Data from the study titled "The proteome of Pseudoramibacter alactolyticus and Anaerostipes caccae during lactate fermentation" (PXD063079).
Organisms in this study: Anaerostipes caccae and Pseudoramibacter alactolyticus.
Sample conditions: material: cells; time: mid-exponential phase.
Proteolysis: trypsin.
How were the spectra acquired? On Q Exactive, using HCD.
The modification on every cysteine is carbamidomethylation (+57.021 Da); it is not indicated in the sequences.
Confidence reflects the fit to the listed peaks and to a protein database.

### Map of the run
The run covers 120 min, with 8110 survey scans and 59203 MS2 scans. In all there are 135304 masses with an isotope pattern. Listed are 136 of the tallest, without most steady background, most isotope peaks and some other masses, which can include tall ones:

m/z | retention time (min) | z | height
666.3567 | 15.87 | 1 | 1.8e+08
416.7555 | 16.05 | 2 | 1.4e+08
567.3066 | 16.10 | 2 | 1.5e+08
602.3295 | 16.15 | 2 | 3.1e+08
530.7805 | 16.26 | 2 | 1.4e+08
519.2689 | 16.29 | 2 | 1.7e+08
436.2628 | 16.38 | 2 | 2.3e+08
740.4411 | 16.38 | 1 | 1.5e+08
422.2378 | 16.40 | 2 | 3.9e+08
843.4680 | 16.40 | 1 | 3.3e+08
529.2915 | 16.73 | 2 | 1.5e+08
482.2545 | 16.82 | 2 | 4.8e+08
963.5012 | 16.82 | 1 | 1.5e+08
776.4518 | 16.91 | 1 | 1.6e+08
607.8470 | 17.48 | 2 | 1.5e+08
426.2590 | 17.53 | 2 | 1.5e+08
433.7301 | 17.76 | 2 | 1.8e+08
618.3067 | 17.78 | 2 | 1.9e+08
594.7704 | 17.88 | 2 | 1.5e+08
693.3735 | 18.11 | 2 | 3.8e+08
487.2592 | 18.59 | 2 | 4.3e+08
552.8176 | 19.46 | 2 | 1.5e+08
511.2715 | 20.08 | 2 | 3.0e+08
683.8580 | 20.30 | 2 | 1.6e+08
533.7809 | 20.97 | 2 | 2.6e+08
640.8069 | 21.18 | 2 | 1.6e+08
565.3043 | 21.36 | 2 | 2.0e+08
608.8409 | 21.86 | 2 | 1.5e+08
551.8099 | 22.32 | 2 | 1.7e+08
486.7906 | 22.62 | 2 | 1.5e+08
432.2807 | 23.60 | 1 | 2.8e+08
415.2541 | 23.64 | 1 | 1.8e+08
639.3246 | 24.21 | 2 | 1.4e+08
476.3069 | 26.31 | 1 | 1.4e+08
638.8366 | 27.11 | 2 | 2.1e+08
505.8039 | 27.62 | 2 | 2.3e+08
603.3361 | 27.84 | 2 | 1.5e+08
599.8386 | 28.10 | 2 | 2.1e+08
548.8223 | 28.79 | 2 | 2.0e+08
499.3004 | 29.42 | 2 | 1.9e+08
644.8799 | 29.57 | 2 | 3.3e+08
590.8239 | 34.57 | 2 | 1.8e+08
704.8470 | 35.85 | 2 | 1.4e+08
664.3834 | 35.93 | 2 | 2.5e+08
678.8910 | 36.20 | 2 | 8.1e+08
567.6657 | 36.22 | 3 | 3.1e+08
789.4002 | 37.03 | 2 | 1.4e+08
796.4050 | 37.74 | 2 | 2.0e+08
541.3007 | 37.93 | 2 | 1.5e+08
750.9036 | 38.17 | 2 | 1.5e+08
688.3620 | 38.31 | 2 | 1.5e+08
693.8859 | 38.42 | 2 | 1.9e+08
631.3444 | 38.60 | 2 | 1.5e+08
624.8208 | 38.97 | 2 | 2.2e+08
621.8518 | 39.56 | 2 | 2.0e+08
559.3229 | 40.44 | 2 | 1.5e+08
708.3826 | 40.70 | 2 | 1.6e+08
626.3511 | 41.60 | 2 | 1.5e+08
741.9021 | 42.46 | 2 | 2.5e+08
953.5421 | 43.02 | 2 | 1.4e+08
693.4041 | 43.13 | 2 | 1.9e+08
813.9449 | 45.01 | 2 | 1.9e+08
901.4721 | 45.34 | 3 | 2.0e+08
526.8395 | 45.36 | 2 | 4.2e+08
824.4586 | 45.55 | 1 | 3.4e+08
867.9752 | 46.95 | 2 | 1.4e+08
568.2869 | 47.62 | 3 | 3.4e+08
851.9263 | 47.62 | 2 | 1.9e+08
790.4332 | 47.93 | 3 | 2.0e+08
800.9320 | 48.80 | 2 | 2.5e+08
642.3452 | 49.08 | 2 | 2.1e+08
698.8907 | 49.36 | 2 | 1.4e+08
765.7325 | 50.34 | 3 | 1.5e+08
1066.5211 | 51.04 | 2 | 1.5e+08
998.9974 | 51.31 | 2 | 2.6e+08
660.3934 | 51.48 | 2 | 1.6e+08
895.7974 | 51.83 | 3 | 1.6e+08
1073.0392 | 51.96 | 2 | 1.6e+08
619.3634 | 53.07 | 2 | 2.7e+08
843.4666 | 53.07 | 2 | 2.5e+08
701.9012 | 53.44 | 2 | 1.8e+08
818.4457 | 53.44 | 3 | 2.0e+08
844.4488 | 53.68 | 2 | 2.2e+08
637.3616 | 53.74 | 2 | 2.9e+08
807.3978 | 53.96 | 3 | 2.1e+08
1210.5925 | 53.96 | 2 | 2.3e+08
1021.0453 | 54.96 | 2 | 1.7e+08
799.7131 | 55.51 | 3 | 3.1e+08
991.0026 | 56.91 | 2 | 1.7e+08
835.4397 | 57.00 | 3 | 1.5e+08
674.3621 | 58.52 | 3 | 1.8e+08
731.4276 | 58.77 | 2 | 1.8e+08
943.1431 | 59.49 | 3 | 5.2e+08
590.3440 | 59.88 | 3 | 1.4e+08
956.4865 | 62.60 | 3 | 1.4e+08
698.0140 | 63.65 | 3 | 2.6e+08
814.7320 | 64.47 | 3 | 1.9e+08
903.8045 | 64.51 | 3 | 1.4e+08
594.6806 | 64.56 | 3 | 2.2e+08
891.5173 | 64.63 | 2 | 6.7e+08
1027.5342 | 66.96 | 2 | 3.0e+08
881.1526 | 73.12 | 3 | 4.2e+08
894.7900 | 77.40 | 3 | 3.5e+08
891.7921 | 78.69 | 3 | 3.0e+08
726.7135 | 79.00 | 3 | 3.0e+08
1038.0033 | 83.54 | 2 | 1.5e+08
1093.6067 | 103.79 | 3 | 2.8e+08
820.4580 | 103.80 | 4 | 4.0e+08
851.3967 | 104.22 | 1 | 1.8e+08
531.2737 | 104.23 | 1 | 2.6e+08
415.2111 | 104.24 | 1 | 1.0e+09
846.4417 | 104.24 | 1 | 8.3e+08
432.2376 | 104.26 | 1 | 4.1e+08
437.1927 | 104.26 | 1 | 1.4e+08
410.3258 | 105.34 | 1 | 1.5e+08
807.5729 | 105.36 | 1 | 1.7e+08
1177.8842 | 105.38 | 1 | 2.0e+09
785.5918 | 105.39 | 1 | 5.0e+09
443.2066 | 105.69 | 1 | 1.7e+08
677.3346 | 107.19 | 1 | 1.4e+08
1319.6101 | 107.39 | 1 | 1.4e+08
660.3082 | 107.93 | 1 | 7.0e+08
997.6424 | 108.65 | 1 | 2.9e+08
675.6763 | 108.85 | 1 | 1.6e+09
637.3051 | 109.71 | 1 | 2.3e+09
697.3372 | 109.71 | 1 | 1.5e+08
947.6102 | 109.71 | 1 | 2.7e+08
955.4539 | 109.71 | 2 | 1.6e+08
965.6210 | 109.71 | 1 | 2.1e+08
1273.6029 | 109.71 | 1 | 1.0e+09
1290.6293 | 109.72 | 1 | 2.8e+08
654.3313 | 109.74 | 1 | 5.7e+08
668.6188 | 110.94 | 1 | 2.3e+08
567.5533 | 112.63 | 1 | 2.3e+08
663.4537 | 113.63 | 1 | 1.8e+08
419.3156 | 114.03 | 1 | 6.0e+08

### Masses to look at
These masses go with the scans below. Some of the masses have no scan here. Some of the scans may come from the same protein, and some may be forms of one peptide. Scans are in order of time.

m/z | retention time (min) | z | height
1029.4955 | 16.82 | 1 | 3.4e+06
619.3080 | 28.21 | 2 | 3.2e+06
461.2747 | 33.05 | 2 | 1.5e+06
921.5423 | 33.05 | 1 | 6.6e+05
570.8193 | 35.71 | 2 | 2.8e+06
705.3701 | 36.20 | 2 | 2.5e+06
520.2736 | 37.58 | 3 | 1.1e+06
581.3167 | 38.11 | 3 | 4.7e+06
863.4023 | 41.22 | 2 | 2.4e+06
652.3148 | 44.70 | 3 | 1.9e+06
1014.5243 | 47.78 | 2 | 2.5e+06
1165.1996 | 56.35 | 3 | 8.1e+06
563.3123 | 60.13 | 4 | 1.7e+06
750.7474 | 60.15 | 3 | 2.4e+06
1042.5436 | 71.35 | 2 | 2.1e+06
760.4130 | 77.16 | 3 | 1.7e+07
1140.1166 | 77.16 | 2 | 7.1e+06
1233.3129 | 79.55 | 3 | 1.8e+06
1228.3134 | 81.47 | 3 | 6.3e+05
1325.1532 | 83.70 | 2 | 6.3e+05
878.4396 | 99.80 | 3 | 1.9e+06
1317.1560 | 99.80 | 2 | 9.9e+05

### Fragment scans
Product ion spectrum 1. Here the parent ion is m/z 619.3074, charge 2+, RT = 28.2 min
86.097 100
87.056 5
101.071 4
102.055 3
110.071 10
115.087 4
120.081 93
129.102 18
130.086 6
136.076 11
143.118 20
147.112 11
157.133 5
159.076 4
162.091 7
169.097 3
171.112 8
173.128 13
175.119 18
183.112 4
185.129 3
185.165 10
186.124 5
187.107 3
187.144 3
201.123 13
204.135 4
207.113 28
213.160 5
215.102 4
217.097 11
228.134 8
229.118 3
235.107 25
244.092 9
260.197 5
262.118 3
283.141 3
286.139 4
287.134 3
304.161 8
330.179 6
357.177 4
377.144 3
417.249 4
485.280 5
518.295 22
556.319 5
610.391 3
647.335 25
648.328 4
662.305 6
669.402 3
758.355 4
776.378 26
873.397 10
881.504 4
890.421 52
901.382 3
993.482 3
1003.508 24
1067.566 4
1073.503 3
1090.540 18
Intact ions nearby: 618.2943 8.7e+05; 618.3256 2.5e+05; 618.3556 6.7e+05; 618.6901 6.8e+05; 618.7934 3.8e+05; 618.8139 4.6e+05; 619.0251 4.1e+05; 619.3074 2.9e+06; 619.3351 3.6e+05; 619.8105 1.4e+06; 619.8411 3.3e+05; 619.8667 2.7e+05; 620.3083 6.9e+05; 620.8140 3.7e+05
Shortlist:
1. FSLNEETIER, probability 99%
From: Uncharacterized protein (HMP0721_0537, E6MEV4)
Peaks accounted for: {"86.10": "imm L/I", "87.06": "imm N", "102.06": "imm E", "120.08": "imm F", "173.13": "internal SL-CO", "175.12": "y1", "183.11": "internal SL-H2O", "201.12": "internal SL", "207.11": "a2", "217.10": "b2-H2O", "228.13": "internal LN", "235.11": "b2", "244.09": "internal NE", "287.13": "y2-NH3", "304.16": "y2", "330.18": "b3-H2O", "357.18": "internal LNE", "417.25": "y3", "518.30": "y4", "647.34": "y5", "776.38": "y6", "873.40": "y7-NH3", "890.42": "y7", "1003.51": "y8", "1073.50": "y9-NH3", "1090.54": "y9"}

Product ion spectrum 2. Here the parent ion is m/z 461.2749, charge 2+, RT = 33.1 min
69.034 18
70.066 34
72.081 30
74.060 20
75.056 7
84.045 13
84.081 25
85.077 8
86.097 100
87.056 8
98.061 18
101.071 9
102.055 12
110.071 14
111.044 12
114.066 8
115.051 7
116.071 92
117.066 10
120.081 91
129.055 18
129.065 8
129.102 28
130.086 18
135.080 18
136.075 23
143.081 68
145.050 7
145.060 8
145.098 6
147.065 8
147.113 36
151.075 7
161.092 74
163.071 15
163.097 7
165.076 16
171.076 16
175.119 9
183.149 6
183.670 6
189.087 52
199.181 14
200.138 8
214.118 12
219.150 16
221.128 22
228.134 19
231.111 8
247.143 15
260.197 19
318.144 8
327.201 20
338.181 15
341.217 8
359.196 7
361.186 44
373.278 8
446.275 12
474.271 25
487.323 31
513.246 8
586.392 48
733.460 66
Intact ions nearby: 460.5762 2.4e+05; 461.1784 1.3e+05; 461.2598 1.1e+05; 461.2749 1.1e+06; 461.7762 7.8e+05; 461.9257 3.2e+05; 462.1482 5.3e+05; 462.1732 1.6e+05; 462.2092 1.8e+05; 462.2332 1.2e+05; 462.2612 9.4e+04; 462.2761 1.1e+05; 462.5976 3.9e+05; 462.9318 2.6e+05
Shortlist:
1. STFVNLIK, probability 99%
From: DUF4854 domain-containing protein (HMP0721_0781, E6MFJ8)
Peaks accounted for: {"72.08": "imm V", "74.06": "imm T", "84.08": "imm K-NH3", "86.10": "imm L/I", "87.06": "imm N", "120.08": "imm F", "129.10": "y1-H2O", "130.09": "y1-NH3", "147.11": "y1", "161.09": "a2", "171.08": "b2-H2O", "189.09": "b2", "200.14": "internal NL-CO", "214.12": "internal VN", "219.15": "internal FV-CO", "228.13": "internal NL", "247.14": "internal FV", "260.20": "y2", "318.14": "b3-H2O", "327.20": "internal VNL", "341.22": "internal NLI", "361.19": "internal FVN", "373.28": "y3", "474.27": "internal FVNL", "487.32": "y4", "586.39": "y5", "733.46": "y6"}

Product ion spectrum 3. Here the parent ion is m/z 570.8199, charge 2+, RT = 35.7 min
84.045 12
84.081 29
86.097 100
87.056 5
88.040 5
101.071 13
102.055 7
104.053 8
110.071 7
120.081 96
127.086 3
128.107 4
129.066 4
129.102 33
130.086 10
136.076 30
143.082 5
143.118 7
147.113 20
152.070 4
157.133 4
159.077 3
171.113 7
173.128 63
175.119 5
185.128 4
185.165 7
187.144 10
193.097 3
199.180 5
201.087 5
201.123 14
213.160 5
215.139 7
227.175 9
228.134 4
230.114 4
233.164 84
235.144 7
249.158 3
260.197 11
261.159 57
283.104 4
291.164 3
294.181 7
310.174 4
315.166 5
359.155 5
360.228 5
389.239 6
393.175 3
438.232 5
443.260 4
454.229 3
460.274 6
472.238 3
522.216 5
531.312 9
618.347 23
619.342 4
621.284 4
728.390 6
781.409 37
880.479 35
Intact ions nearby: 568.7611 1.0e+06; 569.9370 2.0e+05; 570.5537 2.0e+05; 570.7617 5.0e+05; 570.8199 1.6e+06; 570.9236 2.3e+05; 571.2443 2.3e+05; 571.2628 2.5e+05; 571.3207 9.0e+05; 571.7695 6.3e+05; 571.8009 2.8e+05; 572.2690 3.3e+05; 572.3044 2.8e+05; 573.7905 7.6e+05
Shortlist:
1. FLVYSAAELK, probability 99%
From: Rubredoxin (HMP0721_1891, E6MIQ6)
Peaks accounted for: {"84.05": "imm E-H2O", "84.08": "imm K-NH3", "86.10": "imm L/I", "102.06": "imm E", "120.08": "imm F", "129.10": "y1-H2O", "130.09": "y1-NH3", "136.08": "imm Y", "143.08": "internal AA", "147.11": "y1", "159.08": "internal SA", "185.17": "internal LV-CO", "201.09": "internal AE", "213.16": "internal LV", "230.11": "internal SAA", "233.16": "a2", "260.20": "y2", "261.16": "b2", "359.16": "internal SAAE", "360.23": "b3", "389.24": "y3", "393.18": "internal YSAA", "460.27": "y4", "531.31": "y5", "618.35": "y6", "781.41": "y7", "880.48": "y8"}

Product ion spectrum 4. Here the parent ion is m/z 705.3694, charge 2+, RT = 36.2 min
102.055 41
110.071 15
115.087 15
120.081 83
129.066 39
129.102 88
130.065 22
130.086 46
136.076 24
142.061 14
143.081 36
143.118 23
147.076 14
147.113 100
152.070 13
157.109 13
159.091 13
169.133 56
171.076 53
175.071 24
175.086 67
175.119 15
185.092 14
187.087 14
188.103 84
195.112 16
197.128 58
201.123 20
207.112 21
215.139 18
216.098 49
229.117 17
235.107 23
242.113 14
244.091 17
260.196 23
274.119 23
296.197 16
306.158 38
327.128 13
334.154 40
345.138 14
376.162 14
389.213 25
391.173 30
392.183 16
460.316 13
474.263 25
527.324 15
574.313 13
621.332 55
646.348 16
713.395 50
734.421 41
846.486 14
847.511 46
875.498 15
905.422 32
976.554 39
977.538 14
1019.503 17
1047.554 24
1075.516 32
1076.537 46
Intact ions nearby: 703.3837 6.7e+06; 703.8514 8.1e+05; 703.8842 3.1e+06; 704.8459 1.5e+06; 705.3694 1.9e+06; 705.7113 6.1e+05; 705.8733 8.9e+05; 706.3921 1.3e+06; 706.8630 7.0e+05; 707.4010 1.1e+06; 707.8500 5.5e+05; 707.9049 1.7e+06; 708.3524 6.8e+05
Shortlist:
1. SSSTAELIFNNVK, probability 99%
From: Rubredoxin (HMP0721_1891, E6MIQ6)
Peaks accounted for: {"102.06": "imm E", "120.08": "imm F", "129.10": "y1-H2O", "130.09": "y1-NH3", "147.08": "a2", "147.11": "y1", "175.07": "b2", "244.09": "b3-H2O", "345.14": "b4-H2O", "376.16": "internal FNN", "474.26": "y4", "621.33": "y5", "734.42": "y6", "847.51": "y7", "976.55": "y8"}

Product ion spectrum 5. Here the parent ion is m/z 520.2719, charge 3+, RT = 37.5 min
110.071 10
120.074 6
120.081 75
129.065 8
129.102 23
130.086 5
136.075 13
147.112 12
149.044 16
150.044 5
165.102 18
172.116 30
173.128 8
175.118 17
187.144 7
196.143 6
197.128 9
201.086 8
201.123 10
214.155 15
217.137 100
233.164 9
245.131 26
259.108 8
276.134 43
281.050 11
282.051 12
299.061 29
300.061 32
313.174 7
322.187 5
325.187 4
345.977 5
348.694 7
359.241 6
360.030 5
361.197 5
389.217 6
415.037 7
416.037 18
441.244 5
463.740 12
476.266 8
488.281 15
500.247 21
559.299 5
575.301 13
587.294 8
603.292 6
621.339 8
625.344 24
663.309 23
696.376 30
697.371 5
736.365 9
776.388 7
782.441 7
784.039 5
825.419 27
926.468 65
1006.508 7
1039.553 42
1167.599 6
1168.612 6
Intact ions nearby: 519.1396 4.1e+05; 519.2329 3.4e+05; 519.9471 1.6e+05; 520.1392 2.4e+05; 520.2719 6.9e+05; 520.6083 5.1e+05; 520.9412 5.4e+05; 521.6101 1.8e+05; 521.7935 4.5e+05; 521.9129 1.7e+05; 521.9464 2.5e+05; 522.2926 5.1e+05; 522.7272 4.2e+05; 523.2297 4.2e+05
Shortlist:
1. MLFQITEAHEALR, probability 99%
From: Rubredoxin (HMP0721_1891, E6MIQ6)
Peaks accounted for: {"110.07": "imm H", "120.08": "imm F", "175.12": "y1", "201.09": "internal EA", "217.14": "a2", "245.13": "b2", "276.13": "internal FQ", "313.17": "y5^2", "348.69": "y6^2", "359.24": "y3", "389.22": "internal LFQ", "463.74": "y8^2", "488.28": "y4", "575.30": "y10-H2O^2", "625.34": "y5", "696.38": "y6", "825.42": "y7", "926.47": "y8", "1039.55": "y9", "1167.60": "y10", "1168.61": "y10 M+1"}

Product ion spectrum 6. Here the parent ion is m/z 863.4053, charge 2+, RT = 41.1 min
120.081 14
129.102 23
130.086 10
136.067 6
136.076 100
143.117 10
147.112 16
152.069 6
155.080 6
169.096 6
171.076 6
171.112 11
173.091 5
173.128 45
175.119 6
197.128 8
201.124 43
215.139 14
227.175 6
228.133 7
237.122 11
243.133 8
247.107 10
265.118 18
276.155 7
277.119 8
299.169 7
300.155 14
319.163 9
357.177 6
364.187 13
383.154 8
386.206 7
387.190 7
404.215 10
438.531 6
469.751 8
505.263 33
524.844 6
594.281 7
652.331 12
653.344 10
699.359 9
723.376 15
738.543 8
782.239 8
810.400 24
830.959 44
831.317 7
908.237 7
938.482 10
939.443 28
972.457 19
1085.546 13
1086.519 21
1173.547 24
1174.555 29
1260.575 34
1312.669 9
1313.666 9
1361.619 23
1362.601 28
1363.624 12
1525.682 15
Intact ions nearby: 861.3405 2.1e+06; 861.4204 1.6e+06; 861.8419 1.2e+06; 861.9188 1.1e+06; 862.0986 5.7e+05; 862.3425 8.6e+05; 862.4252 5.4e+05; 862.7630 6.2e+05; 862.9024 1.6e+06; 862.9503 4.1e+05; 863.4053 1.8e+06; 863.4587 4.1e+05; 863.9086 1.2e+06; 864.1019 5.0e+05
Shortlist:
1. SLYTSSFESAFTQEK as its M+1 isotope, probability 99%
From: DUF4854 domain-containing protein (HMP0721_0781, E6MFJ8)
Peaks accounted for: {"120.08": "imm F", "129.10": "y1-H2O", "130.09": "y1-NH3", "136.08": "imm Y", "147.11": "y1", "173.13": "a2", "201.12": "b2", "237.12": "internal YT-CO", "247.11": "internal YT-H2O", "265.12": "internal YT", "276.16": "y2", "277.12": "internal FE", "364.19": "b3", "386.21": "y3-H2O", "387.19": "y3-NH3", "404.22": "y3", "505.26": "y4", "652.33": "y5", "810.40": "y7", "939.44": "y8", "1086.52": "y9", "1173.55": "y10", "1174.56": "y10 M+1", "1260.58": "y11", "1361.62": "y12"}

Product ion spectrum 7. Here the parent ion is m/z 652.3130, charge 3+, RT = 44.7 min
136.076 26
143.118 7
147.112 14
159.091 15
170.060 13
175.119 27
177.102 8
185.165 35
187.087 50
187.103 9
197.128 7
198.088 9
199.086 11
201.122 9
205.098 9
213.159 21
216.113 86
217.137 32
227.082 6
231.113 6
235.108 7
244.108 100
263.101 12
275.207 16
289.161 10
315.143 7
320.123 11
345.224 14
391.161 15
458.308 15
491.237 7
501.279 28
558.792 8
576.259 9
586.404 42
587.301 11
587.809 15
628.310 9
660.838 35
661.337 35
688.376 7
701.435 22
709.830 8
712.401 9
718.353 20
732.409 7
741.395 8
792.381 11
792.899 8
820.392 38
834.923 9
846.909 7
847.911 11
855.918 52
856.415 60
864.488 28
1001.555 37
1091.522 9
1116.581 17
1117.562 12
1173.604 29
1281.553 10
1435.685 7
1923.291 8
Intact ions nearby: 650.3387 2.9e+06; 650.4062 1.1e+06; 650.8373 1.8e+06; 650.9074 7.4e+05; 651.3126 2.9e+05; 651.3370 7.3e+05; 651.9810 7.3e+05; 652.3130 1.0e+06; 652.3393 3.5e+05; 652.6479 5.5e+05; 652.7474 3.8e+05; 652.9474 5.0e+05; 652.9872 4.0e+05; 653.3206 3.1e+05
Shortlist:
1. GWAGFDFGDHYDKLGIR as its M+1 isotope, probability 99%
From: Rubredoxin (HMP0721_1891, E6MIQ6)
Peaks accounted for: {"136.08": "imm Y", "159.09": "imm W", "175.12": "y1", "177.10": "internal GF-CO", "205.10": "internal GF", "216.11": "a2", "235.11": "internal FD-CO", "244.11": "b2", "263.10": "internal FD", "315.14": "b3", "320.12": "internal GFD", "345.22": "y3", "391.16": "internal AGFD", "458.31": "y4", "501.28": "y8^2", "558.79": "y9^2", "586.40": "y5", "587.30": "y10^2", "660.84": "y11^2", "661.34": "y11^2 M+1", "701.44": "y6", "709.83": "y12-NH3^2", "718.35": "y12^2", "820.39": "y14^2", "846.91": "y15-H2O^2", "855.92": "y15^2", "856.42": "y15^2 M+1", "864.49": "y7", "1001.56": "y8", "1116.58": "y9", "1173.60": "y10", "1435.69": "y12"}

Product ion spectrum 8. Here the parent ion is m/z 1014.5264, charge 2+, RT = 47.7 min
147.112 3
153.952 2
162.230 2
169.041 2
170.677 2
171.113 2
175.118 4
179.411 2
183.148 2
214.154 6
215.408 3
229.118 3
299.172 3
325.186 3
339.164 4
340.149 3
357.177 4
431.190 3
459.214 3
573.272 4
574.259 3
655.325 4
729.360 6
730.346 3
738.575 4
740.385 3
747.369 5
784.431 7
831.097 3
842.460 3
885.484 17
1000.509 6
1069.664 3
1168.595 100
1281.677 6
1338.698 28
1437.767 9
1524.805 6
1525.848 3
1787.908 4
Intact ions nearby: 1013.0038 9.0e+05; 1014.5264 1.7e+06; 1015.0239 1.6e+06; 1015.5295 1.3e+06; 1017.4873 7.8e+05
Shortlist:
1. QIDFSVGIPADTPIAQAER, probability 99%
From: Rubredoxin (HMP0721_1891, E6MIQ6)
Peaks accounted for: {"171.11": "internal GI", "175.12": "y1", "214.15": "a2", "229.12": "internal ID", "339.16": "b3-H2O", "340.15": "b3-NH3", "357.18": "b3", "573.27": "b5-H2O", "574.26": "b5-NH3", "729.36": "b7-H2O", "730.35": "b7-NH3", "747.37": "b7", "784.43": "y7", "885.48": "y8", "1000.51": "y9", "1168.60": "y11", "1281.68": "y12", "1338.70": "y13", "1437.77": "y14", "1524.81": "y15"}

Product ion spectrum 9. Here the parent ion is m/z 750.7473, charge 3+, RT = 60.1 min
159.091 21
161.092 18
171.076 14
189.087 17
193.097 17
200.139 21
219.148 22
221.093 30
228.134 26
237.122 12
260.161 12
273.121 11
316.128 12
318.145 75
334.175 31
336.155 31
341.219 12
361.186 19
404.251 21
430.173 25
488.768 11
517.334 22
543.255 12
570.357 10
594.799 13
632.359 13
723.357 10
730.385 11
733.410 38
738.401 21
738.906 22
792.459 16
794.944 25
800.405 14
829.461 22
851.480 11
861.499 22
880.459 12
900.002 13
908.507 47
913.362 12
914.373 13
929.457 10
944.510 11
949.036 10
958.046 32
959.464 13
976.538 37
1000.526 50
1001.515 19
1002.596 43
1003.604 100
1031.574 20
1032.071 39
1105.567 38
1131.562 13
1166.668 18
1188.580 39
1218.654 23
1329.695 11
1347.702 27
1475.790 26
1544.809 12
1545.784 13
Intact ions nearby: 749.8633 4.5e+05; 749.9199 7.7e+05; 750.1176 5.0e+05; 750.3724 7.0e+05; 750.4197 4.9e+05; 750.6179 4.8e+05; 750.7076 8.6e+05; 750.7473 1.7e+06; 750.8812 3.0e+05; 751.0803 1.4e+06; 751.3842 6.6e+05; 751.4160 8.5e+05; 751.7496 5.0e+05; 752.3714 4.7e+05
Shortlist:
1. STFVNLIKELEDKTDISGIK, probability 99%
From: DUF4854 domain-containing protein (HMP0721_0781, E6MFJ8)
Peaks accounted for: {"161.09": "a2", "171.08": "b2-H2O", "189.09": "b2", "200.14": "internal NL-CO", "228.13": "internal NL", "318.15": "b3-H2O", "336.16": "b3", "341.22": "internal NLI", "361.19": "internal FVN", "404.25": "y4", "488.77": "y9^2", "517.33": "y5", "632.36": "y6", "733.41": "y7", "738.40": "y13^2", "738.91": "y13^2 M+1", "794.94": "y14^2", "851.48": "y15^2", "861.50": "y8", "900.00": "y16-NH3^2", "908.51": "y16^2", "949.04": "y17-H2O^2", "958.05": "y17^2", "976.54": "y9", "1031.57": "y18^2", "1032.07": "y18^2 M+1", "1105.57": "y10", "1218.65": "y11", "1329.70": "y12-H2O", "1347.70": "y12", "1475.79": "y13"}

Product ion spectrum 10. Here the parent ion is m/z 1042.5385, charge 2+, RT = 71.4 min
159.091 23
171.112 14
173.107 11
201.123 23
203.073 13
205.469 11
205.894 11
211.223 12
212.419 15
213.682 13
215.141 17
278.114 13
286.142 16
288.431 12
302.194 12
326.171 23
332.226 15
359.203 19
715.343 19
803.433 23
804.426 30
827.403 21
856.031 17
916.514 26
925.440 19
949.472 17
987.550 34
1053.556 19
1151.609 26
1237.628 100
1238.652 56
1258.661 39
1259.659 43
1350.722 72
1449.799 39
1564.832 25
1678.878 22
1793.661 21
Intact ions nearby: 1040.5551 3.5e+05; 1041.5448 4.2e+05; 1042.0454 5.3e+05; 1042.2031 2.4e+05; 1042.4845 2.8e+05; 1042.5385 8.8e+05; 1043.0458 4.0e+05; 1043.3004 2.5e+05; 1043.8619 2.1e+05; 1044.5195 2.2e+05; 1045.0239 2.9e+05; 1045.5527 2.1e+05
Shortlist:
1. YGGAGLDVISYAIAVEELSR as its M+1 isotope, probability 90%
From: Rubredoxin (HMP0721_1891, E6MIQ6)
Peaks accounted for: {"278.11": "b3", "286.14": "internal GLD", "715.34": "b8-H2O", "803.43": "y7", "916.51": "y8", "987.55": "y9", "1237.63": "y11", "1350.72": "y12", "1449.80": "y13", "1564.83": "y14"}

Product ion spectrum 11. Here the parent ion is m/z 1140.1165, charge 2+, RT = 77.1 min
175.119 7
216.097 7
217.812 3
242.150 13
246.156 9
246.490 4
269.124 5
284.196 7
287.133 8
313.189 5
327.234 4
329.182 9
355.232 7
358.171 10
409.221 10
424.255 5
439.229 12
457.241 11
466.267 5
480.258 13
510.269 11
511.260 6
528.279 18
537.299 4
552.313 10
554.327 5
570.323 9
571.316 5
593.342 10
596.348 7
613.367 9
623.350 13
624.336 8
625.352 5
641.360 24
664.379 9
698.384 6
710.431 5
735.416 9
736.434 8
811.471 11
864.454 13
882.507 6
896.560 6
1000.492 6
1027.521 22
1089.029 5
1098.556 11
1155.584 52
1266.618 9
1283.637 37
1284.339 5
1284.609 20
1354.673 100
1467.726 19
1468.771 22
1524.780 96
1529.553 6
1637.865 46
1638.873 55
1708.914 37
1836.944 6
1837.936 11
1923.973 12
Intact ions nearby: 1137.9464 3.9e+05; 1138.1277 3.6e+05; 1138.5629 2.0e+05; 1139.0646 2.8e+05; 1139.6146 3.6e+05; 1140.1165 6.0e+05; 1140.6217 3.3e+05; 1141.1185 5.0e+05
Shortlist:
1. IGIASQALGIAQGAYEAALAYAR as its M+1 isotope, probability 99%
From: Rubredoxin (HMP0721_1891, E6MIQ6)
Peaks accounted for: {"175.12": "y1", "216.10": "internal SQ", "242.15": "internal GIA", "246.16": "y2", "269.12": "internal ASQ-H2O", "284.20": "b3", "287.13": "internal ASQ", "313.19": "internal QAL", "329.18": "internal GIAS", "355.23": "b4", "358.17": "internal ASQA", "409.22": "y3", "424.26": "b5-H2O", "480.26": "y4", "552.31": "b6-H2O", "570.32": "b6", "593.34": "y5", "613.37": "a7", "623.35": "b7-H2O", "624.34": "b7-NH3", "641.36": "b7", "664.38": "y6", "735.42": "y7", "736.43": "b8-H2O", "811.47": "b9", "864.45": "y8", "1027.52": "y9", "1098.56": "y10", "1155.58": "y11", "1266.62": "y12-NH3", "1283.64": "y12", "1354.67": "y13", "1524.78": "y15", "1637.87": "y16", "1638.87": "y16 M+1", "1708.91": "y17", "1836.94": "y18", "1837.94": "y18 M+1", "1923.97": "y19"}

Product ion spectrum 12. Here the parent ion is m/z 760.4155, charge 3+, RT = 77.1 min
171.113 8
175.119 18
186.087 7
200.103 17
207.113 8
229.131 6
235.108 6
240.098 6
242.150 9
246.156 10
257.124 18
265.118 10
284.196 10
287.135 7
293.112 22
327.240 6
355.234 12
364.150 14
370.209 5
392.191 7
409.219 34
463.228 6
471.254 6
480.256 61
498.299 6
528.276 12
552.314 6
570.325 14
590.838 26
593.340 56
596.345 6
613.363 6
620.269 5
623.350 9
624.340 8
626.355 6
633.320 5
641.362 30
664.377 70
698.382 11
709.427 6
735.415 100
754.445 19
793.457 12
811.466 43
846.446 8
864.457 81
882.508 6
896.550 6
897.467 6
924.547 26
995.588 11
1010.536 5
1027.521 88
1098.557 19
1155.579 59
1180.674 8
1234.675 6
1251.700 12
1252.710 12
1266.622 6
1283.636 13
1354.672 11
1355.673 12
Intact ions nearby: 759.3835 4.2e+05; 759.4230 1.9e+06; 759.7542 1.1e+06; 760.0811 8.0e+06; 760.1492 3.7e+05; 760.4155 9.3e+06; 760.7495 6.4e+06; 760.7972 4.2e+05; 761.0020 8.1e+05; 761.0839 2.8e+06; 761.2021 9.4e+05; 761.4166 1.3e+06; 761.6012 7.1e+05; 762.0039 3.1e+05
Shortlist:
1. IGIASQALGIAQGAYEAALAYAR as its M+1 isotope, probability 99%
From: Rubredoxin (HMP0721_1891, E6MIQ6)
Peaks accounted for: {"171.11": "b2", "175.12": "y1", "186.09": "internal QG", "200.10": "internal QA", "207.11": "internal AY-CO", "229.13": "y2-NH3", "235.11": "internal AY", "242.15": "internal GIA", "246.16": "y2", "257.12": "internal AQG", "265.12": "internal YE-CO", "284.20": "b3", "287.14": "internal ASQ", "293.11": "internal YE", "327.24": "a4", "355.23": "b4", "364.15": "internal AYE", "370.21": "internal QALG", "392.19": "y3-NH3", "409.22": "y3", "463.23": "y4-NH3", "480.26": "y4", "552.31": "b6-H2O", "570.33": "b6", "593.34": "y5", "613.36": "a7", "623.35": "b7-H2O", "624.34": "b7-NH3", "633.32": "y12-H2O^2", "641.36": "b7", "664.38": "y6", "735.42": "y7", "754.45": "b8", "793.46": "b9-H2O", "811.47": "b9", "846.45": "y8-H2O", "864.46": "y8", "896.55": "a10", "924.55": "b10", "995.59": "b11", "1027.52": "y9", "1098.56": "y10", "1155.58": "y11", "1180.67": "b13", "1234.68": "b14-NH3", "1251.70": "b14", "1252.71": "b14 M+1", "1266.62": "y12-NH3", "1283.64": "y12", "1354.67": "y13", "1355.67": "y13 M+1"}

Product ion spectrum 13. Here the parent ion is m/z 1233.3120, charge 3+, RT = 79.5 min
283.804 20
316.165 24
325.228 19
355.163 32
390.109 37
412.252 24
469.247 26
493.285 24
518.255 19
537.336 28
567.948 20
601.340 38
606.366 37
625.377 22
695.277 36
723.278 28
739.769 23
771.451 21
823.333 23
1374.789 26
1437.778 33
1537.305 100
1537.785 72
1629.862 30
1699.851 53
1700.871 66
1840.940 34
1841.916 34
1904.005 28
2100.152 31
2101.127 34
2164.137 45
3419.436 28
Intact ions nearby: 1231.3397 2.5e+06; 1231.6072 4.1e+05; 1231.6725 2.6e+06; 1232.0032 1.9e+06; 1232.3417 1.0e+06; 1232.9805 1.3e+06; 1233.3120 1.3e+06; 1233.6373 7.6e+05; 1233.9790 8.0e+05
Shortlist:
1. NCDYGIVGDVNVILPLLTQALDTGEKQPAPPM(+15.99)IK as its M+2 isotope, probability 50%
From: Rubredoxin (HMP0721_1891, E6MIQ6), if the peptide is right
Peaks accounted for: {"390.11": "b3", "537.34": "y5-CH4SO", "601.34": "y5", "695.28": "a6", "723.28": "b6", "1437.78": "y27^2", "1840.94": "y17", "2164.14": "y20"}

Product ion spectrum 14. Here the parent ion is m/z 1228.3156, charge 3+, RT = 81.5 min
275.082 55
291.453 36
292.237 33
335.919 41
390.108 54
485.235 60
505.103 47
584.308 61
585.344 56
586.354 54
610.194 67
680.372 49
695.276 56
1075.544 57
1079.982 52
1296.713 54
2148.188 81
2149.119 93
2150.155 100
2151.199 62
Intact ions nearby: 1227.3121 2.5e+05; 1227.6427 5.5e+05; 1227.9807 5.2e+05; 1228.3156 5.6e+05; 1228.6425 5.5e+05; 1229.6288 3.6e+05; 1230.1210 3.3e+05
Shortlist:
1. NCDYGIVGDVNVILPLLTQALDTGEKQPAPPMIK as its M+3 isotope, probability 55%
From: Rubredoxin (HMP0721_1891, E6MIQ6), if the peptide is right
Peaks accounted for: {"275.08": "b2", "390.11": "b3", "585.34": "y5", "610.19": "b5", "1296.71": "y12", "2148.19": "y20"}

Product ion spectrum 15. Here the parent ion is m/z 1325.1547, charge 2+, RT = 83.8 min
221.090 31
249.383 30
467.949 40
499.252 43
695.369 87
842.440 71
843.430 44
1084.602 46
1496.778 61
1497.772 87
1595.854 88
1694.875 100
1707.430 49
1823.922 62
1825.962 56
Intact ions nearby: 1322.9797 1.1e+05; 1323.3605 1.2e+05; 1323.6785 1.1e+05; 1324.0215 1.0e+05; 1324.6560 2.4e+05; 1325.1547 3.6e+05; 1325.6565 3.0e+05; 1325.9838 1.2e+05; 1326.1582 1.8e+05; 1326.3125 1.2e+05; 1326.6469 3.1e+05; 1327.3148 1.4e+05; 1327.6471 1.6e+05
Shortlist:
1. GYASDM(+15.99)ALEVVNDALQIFGGTGYLK as its M+1 isotope, probability 90%
From: Rubredoxin (HMP0721_1891, E6MIQ6)
Peaks accounted for: {"221.09": "b2", "695.37": "y7", "842.44": "y8", "1496.78": "y14", "1497.77": "y14 M+1", "1595.85": "y15", "1823.92": "y17"}

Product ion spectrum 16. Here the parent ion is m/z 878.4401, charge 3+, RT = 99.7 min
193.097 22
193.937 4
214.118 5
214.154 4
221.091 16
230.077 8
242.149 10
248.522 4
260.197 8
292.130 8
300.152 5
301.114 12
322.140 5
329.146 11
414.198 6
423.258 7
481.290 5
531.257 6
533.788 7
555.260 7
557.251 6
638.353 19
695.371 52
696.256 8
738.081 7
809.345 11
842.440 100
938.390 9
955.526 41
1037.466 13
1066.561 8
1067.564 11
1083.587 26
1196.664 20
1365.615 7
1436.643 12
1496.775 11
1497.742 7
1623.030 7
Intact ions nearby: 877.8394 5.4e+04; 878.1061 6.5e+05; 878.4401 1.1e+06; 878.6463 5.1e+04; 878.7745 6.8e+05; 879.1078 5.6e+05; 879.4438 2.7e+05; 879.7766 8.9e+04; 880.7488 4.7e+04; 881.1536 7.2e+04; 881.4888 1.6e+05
Shortlist:
1. GYASDMALEVVNDALQIFGGTGYLK as its M+1 isotope, probability 99%
From: Rubredoxin (HMP0721_1891, E6MIQ6)
Peaks accounted for: {"193.10": "a2", "214.12": "internal VN", "214.15": "internal LQ-CO", "221.09": "b2", "230.08": "internal ND", "242.15": "internal LQ", "260.20": "y2", "292.13": "b3", "300.15": "internal DAL", "301.11": "internal NDA", "322.14": "internal YAS", "329.15": "internal VND", "414.20": "internal NDAL", "423.26": "y3", "533.79": "y10-NH3^2", "638.35": "y6", "695.37": "y7", "696.26": "b7", "809.35": "b8", "842.44": "y8", "938.39": "b9", "955.53": "y9", "1037.47": "b10", "1066.56": "y10-NH3", "1067.56": "y10-NH3 M+1", "1083.59": "y10", "1196.66": "y11", "1365.62": "b13", "1436.64": "b14", "1496.78": "y14"}

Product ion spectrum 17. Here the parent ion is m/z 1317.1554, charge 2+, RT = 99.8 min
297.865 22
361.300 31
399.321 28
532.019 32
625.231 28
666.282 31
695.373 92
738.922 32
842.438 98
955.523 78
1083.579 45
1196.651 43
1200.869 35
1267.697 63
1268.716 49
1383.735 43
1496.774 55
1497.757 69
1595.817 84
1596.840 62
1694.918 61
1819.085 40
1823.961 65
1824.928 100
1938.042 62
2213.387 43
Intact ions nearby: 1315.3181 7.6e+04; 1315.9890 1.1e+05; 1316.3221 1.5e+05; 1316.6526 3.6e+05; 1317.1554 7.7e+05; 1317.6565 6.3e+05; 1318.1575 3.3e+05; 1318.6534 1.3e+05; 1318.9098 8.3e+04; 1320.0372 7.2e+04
Shortlist:
1. GYASDMALEVVNDALQIFGGTGYLK as its M+1 isotope, probability 90%
From: Rubredoxin (HMP0721_1891, E6MIQ6)
Peaks accounted for: {"625.23": "b6", "695.37": "y7", "842.44": "y8", "955.52": "y9", "1083.58": "y10", "1196.65": "y11", "1267.70": "y12", "1496.77": "y14", "1595.82": "y15", "1694.92": "y16", "1823.96": "y17"}

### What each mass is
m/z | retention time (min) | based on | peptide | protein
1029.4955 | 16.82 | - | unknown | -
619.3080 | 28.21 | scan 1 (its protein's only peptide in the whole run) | FSLNEETIER | Uncharacterized protein (E6MEV4) (rests on one peptide)
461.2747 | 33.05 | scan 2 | STFVNLIK | DUF4854 domain-containing protein (E6MFJ8)
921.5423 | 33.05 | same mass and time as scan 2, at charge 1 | STFVNLIK | DUF4854 domain-containing protein (E6MFJ8)
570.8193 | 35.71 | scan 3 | FLVYSAAELK | Rubredoxin (E6MIQ6)
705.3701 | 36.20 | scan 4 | SSSTAELIFNNVK | Rubredoxin (E6MIQ6)
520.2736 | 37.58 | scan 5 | MLFQITEAHEALR | Rubredoxin (E6MIQ6)
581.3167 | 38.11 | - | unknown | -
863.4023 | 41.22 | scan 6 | SLYTSSFESAFTQEK as its M+1 isotope | DUF4854 domain-containing protein (E6MFJ8)
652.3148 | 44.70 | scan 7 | GWAGFDFGDHYDKLGIR as its M+1 isotope | Rubredoxin (E6MIQ6)
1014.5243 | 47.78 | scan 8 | QIDFSVGIPADTPIAQAER | Rubredoxin (E6MIQ6)
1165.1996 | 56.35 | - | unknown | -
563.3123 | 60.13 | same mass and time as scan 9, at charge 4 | STFVNLIKELEDKTDISGIK | DUF4854 domain-containing protein (E6MFJ8)
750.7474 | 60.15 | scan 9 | STFVNLIKELEDKTDISGIK | DUF4854 domain-containing protein (E6MFJ8)
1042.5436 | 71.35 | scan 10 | YGGAGLDVISYAIAVEELSR as its M+1 isotope | Rubredoxin (E6MIQ6)
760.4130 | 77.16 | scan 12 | IGIASQALGIAQGAYEAALAYAR as its M+1 isotope | Rubredoxin (E6MIQ6)
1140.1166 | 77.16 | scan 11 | IGIASQALGIAQGAYEAALAYAR as its M+1 isotope | Rubredoxin (E6MIQ6)
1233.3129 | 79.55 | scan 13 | NCDYGIVGDVNVILPLLTQALDTGEKQPAPPM(+15.99)IK as its M+2 isotope (only a guess) | Rubredoxin (E6MIQ6), if the peptide is right
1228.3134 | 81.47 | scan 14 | NCDYGIVGDVNVILPLLTQALDTGEKQPAPPMIK as its M+3 isotope (uncertain) | Rubredoxin (E6MIQ6), if the peptide is right
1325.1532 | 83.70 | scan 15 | GYASDM(+15.99)ALEVVNDALQIFGGTGYLK as its M+1 isotope | Rubredoxin (E6MIQ6)
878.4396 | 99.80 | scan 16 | GYASDMALEVVNDALQIFGGTGYLK as its M+1 isotope | Rubredoxin (E6MIQ6)
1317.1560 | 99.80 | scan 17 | GYASDMALEVVNDALQIFGGTGYLK as its M+1 isotope | Rubredoxin (E6MIQ6)

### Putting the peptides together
- Scans 2, 6 and 9: 3 peptides of DUF4854 domain-containing protein (HMP0721_0781, E6MFJ8). These scans cover residues 78-112 of its 137 residues.
- Scans 3, 4, 5, 7, 8, 10, 11, 12, 15, 16 and 17: 8 peptides of Rubredoxin (HMP0721_1891, E6MIQ6). These scans cover residues 1-13, 59-78, 189-218, 244-266, 297-306, 321-345 and 430-448 of its 639 residues. Scans 13 and 14 may belong here too.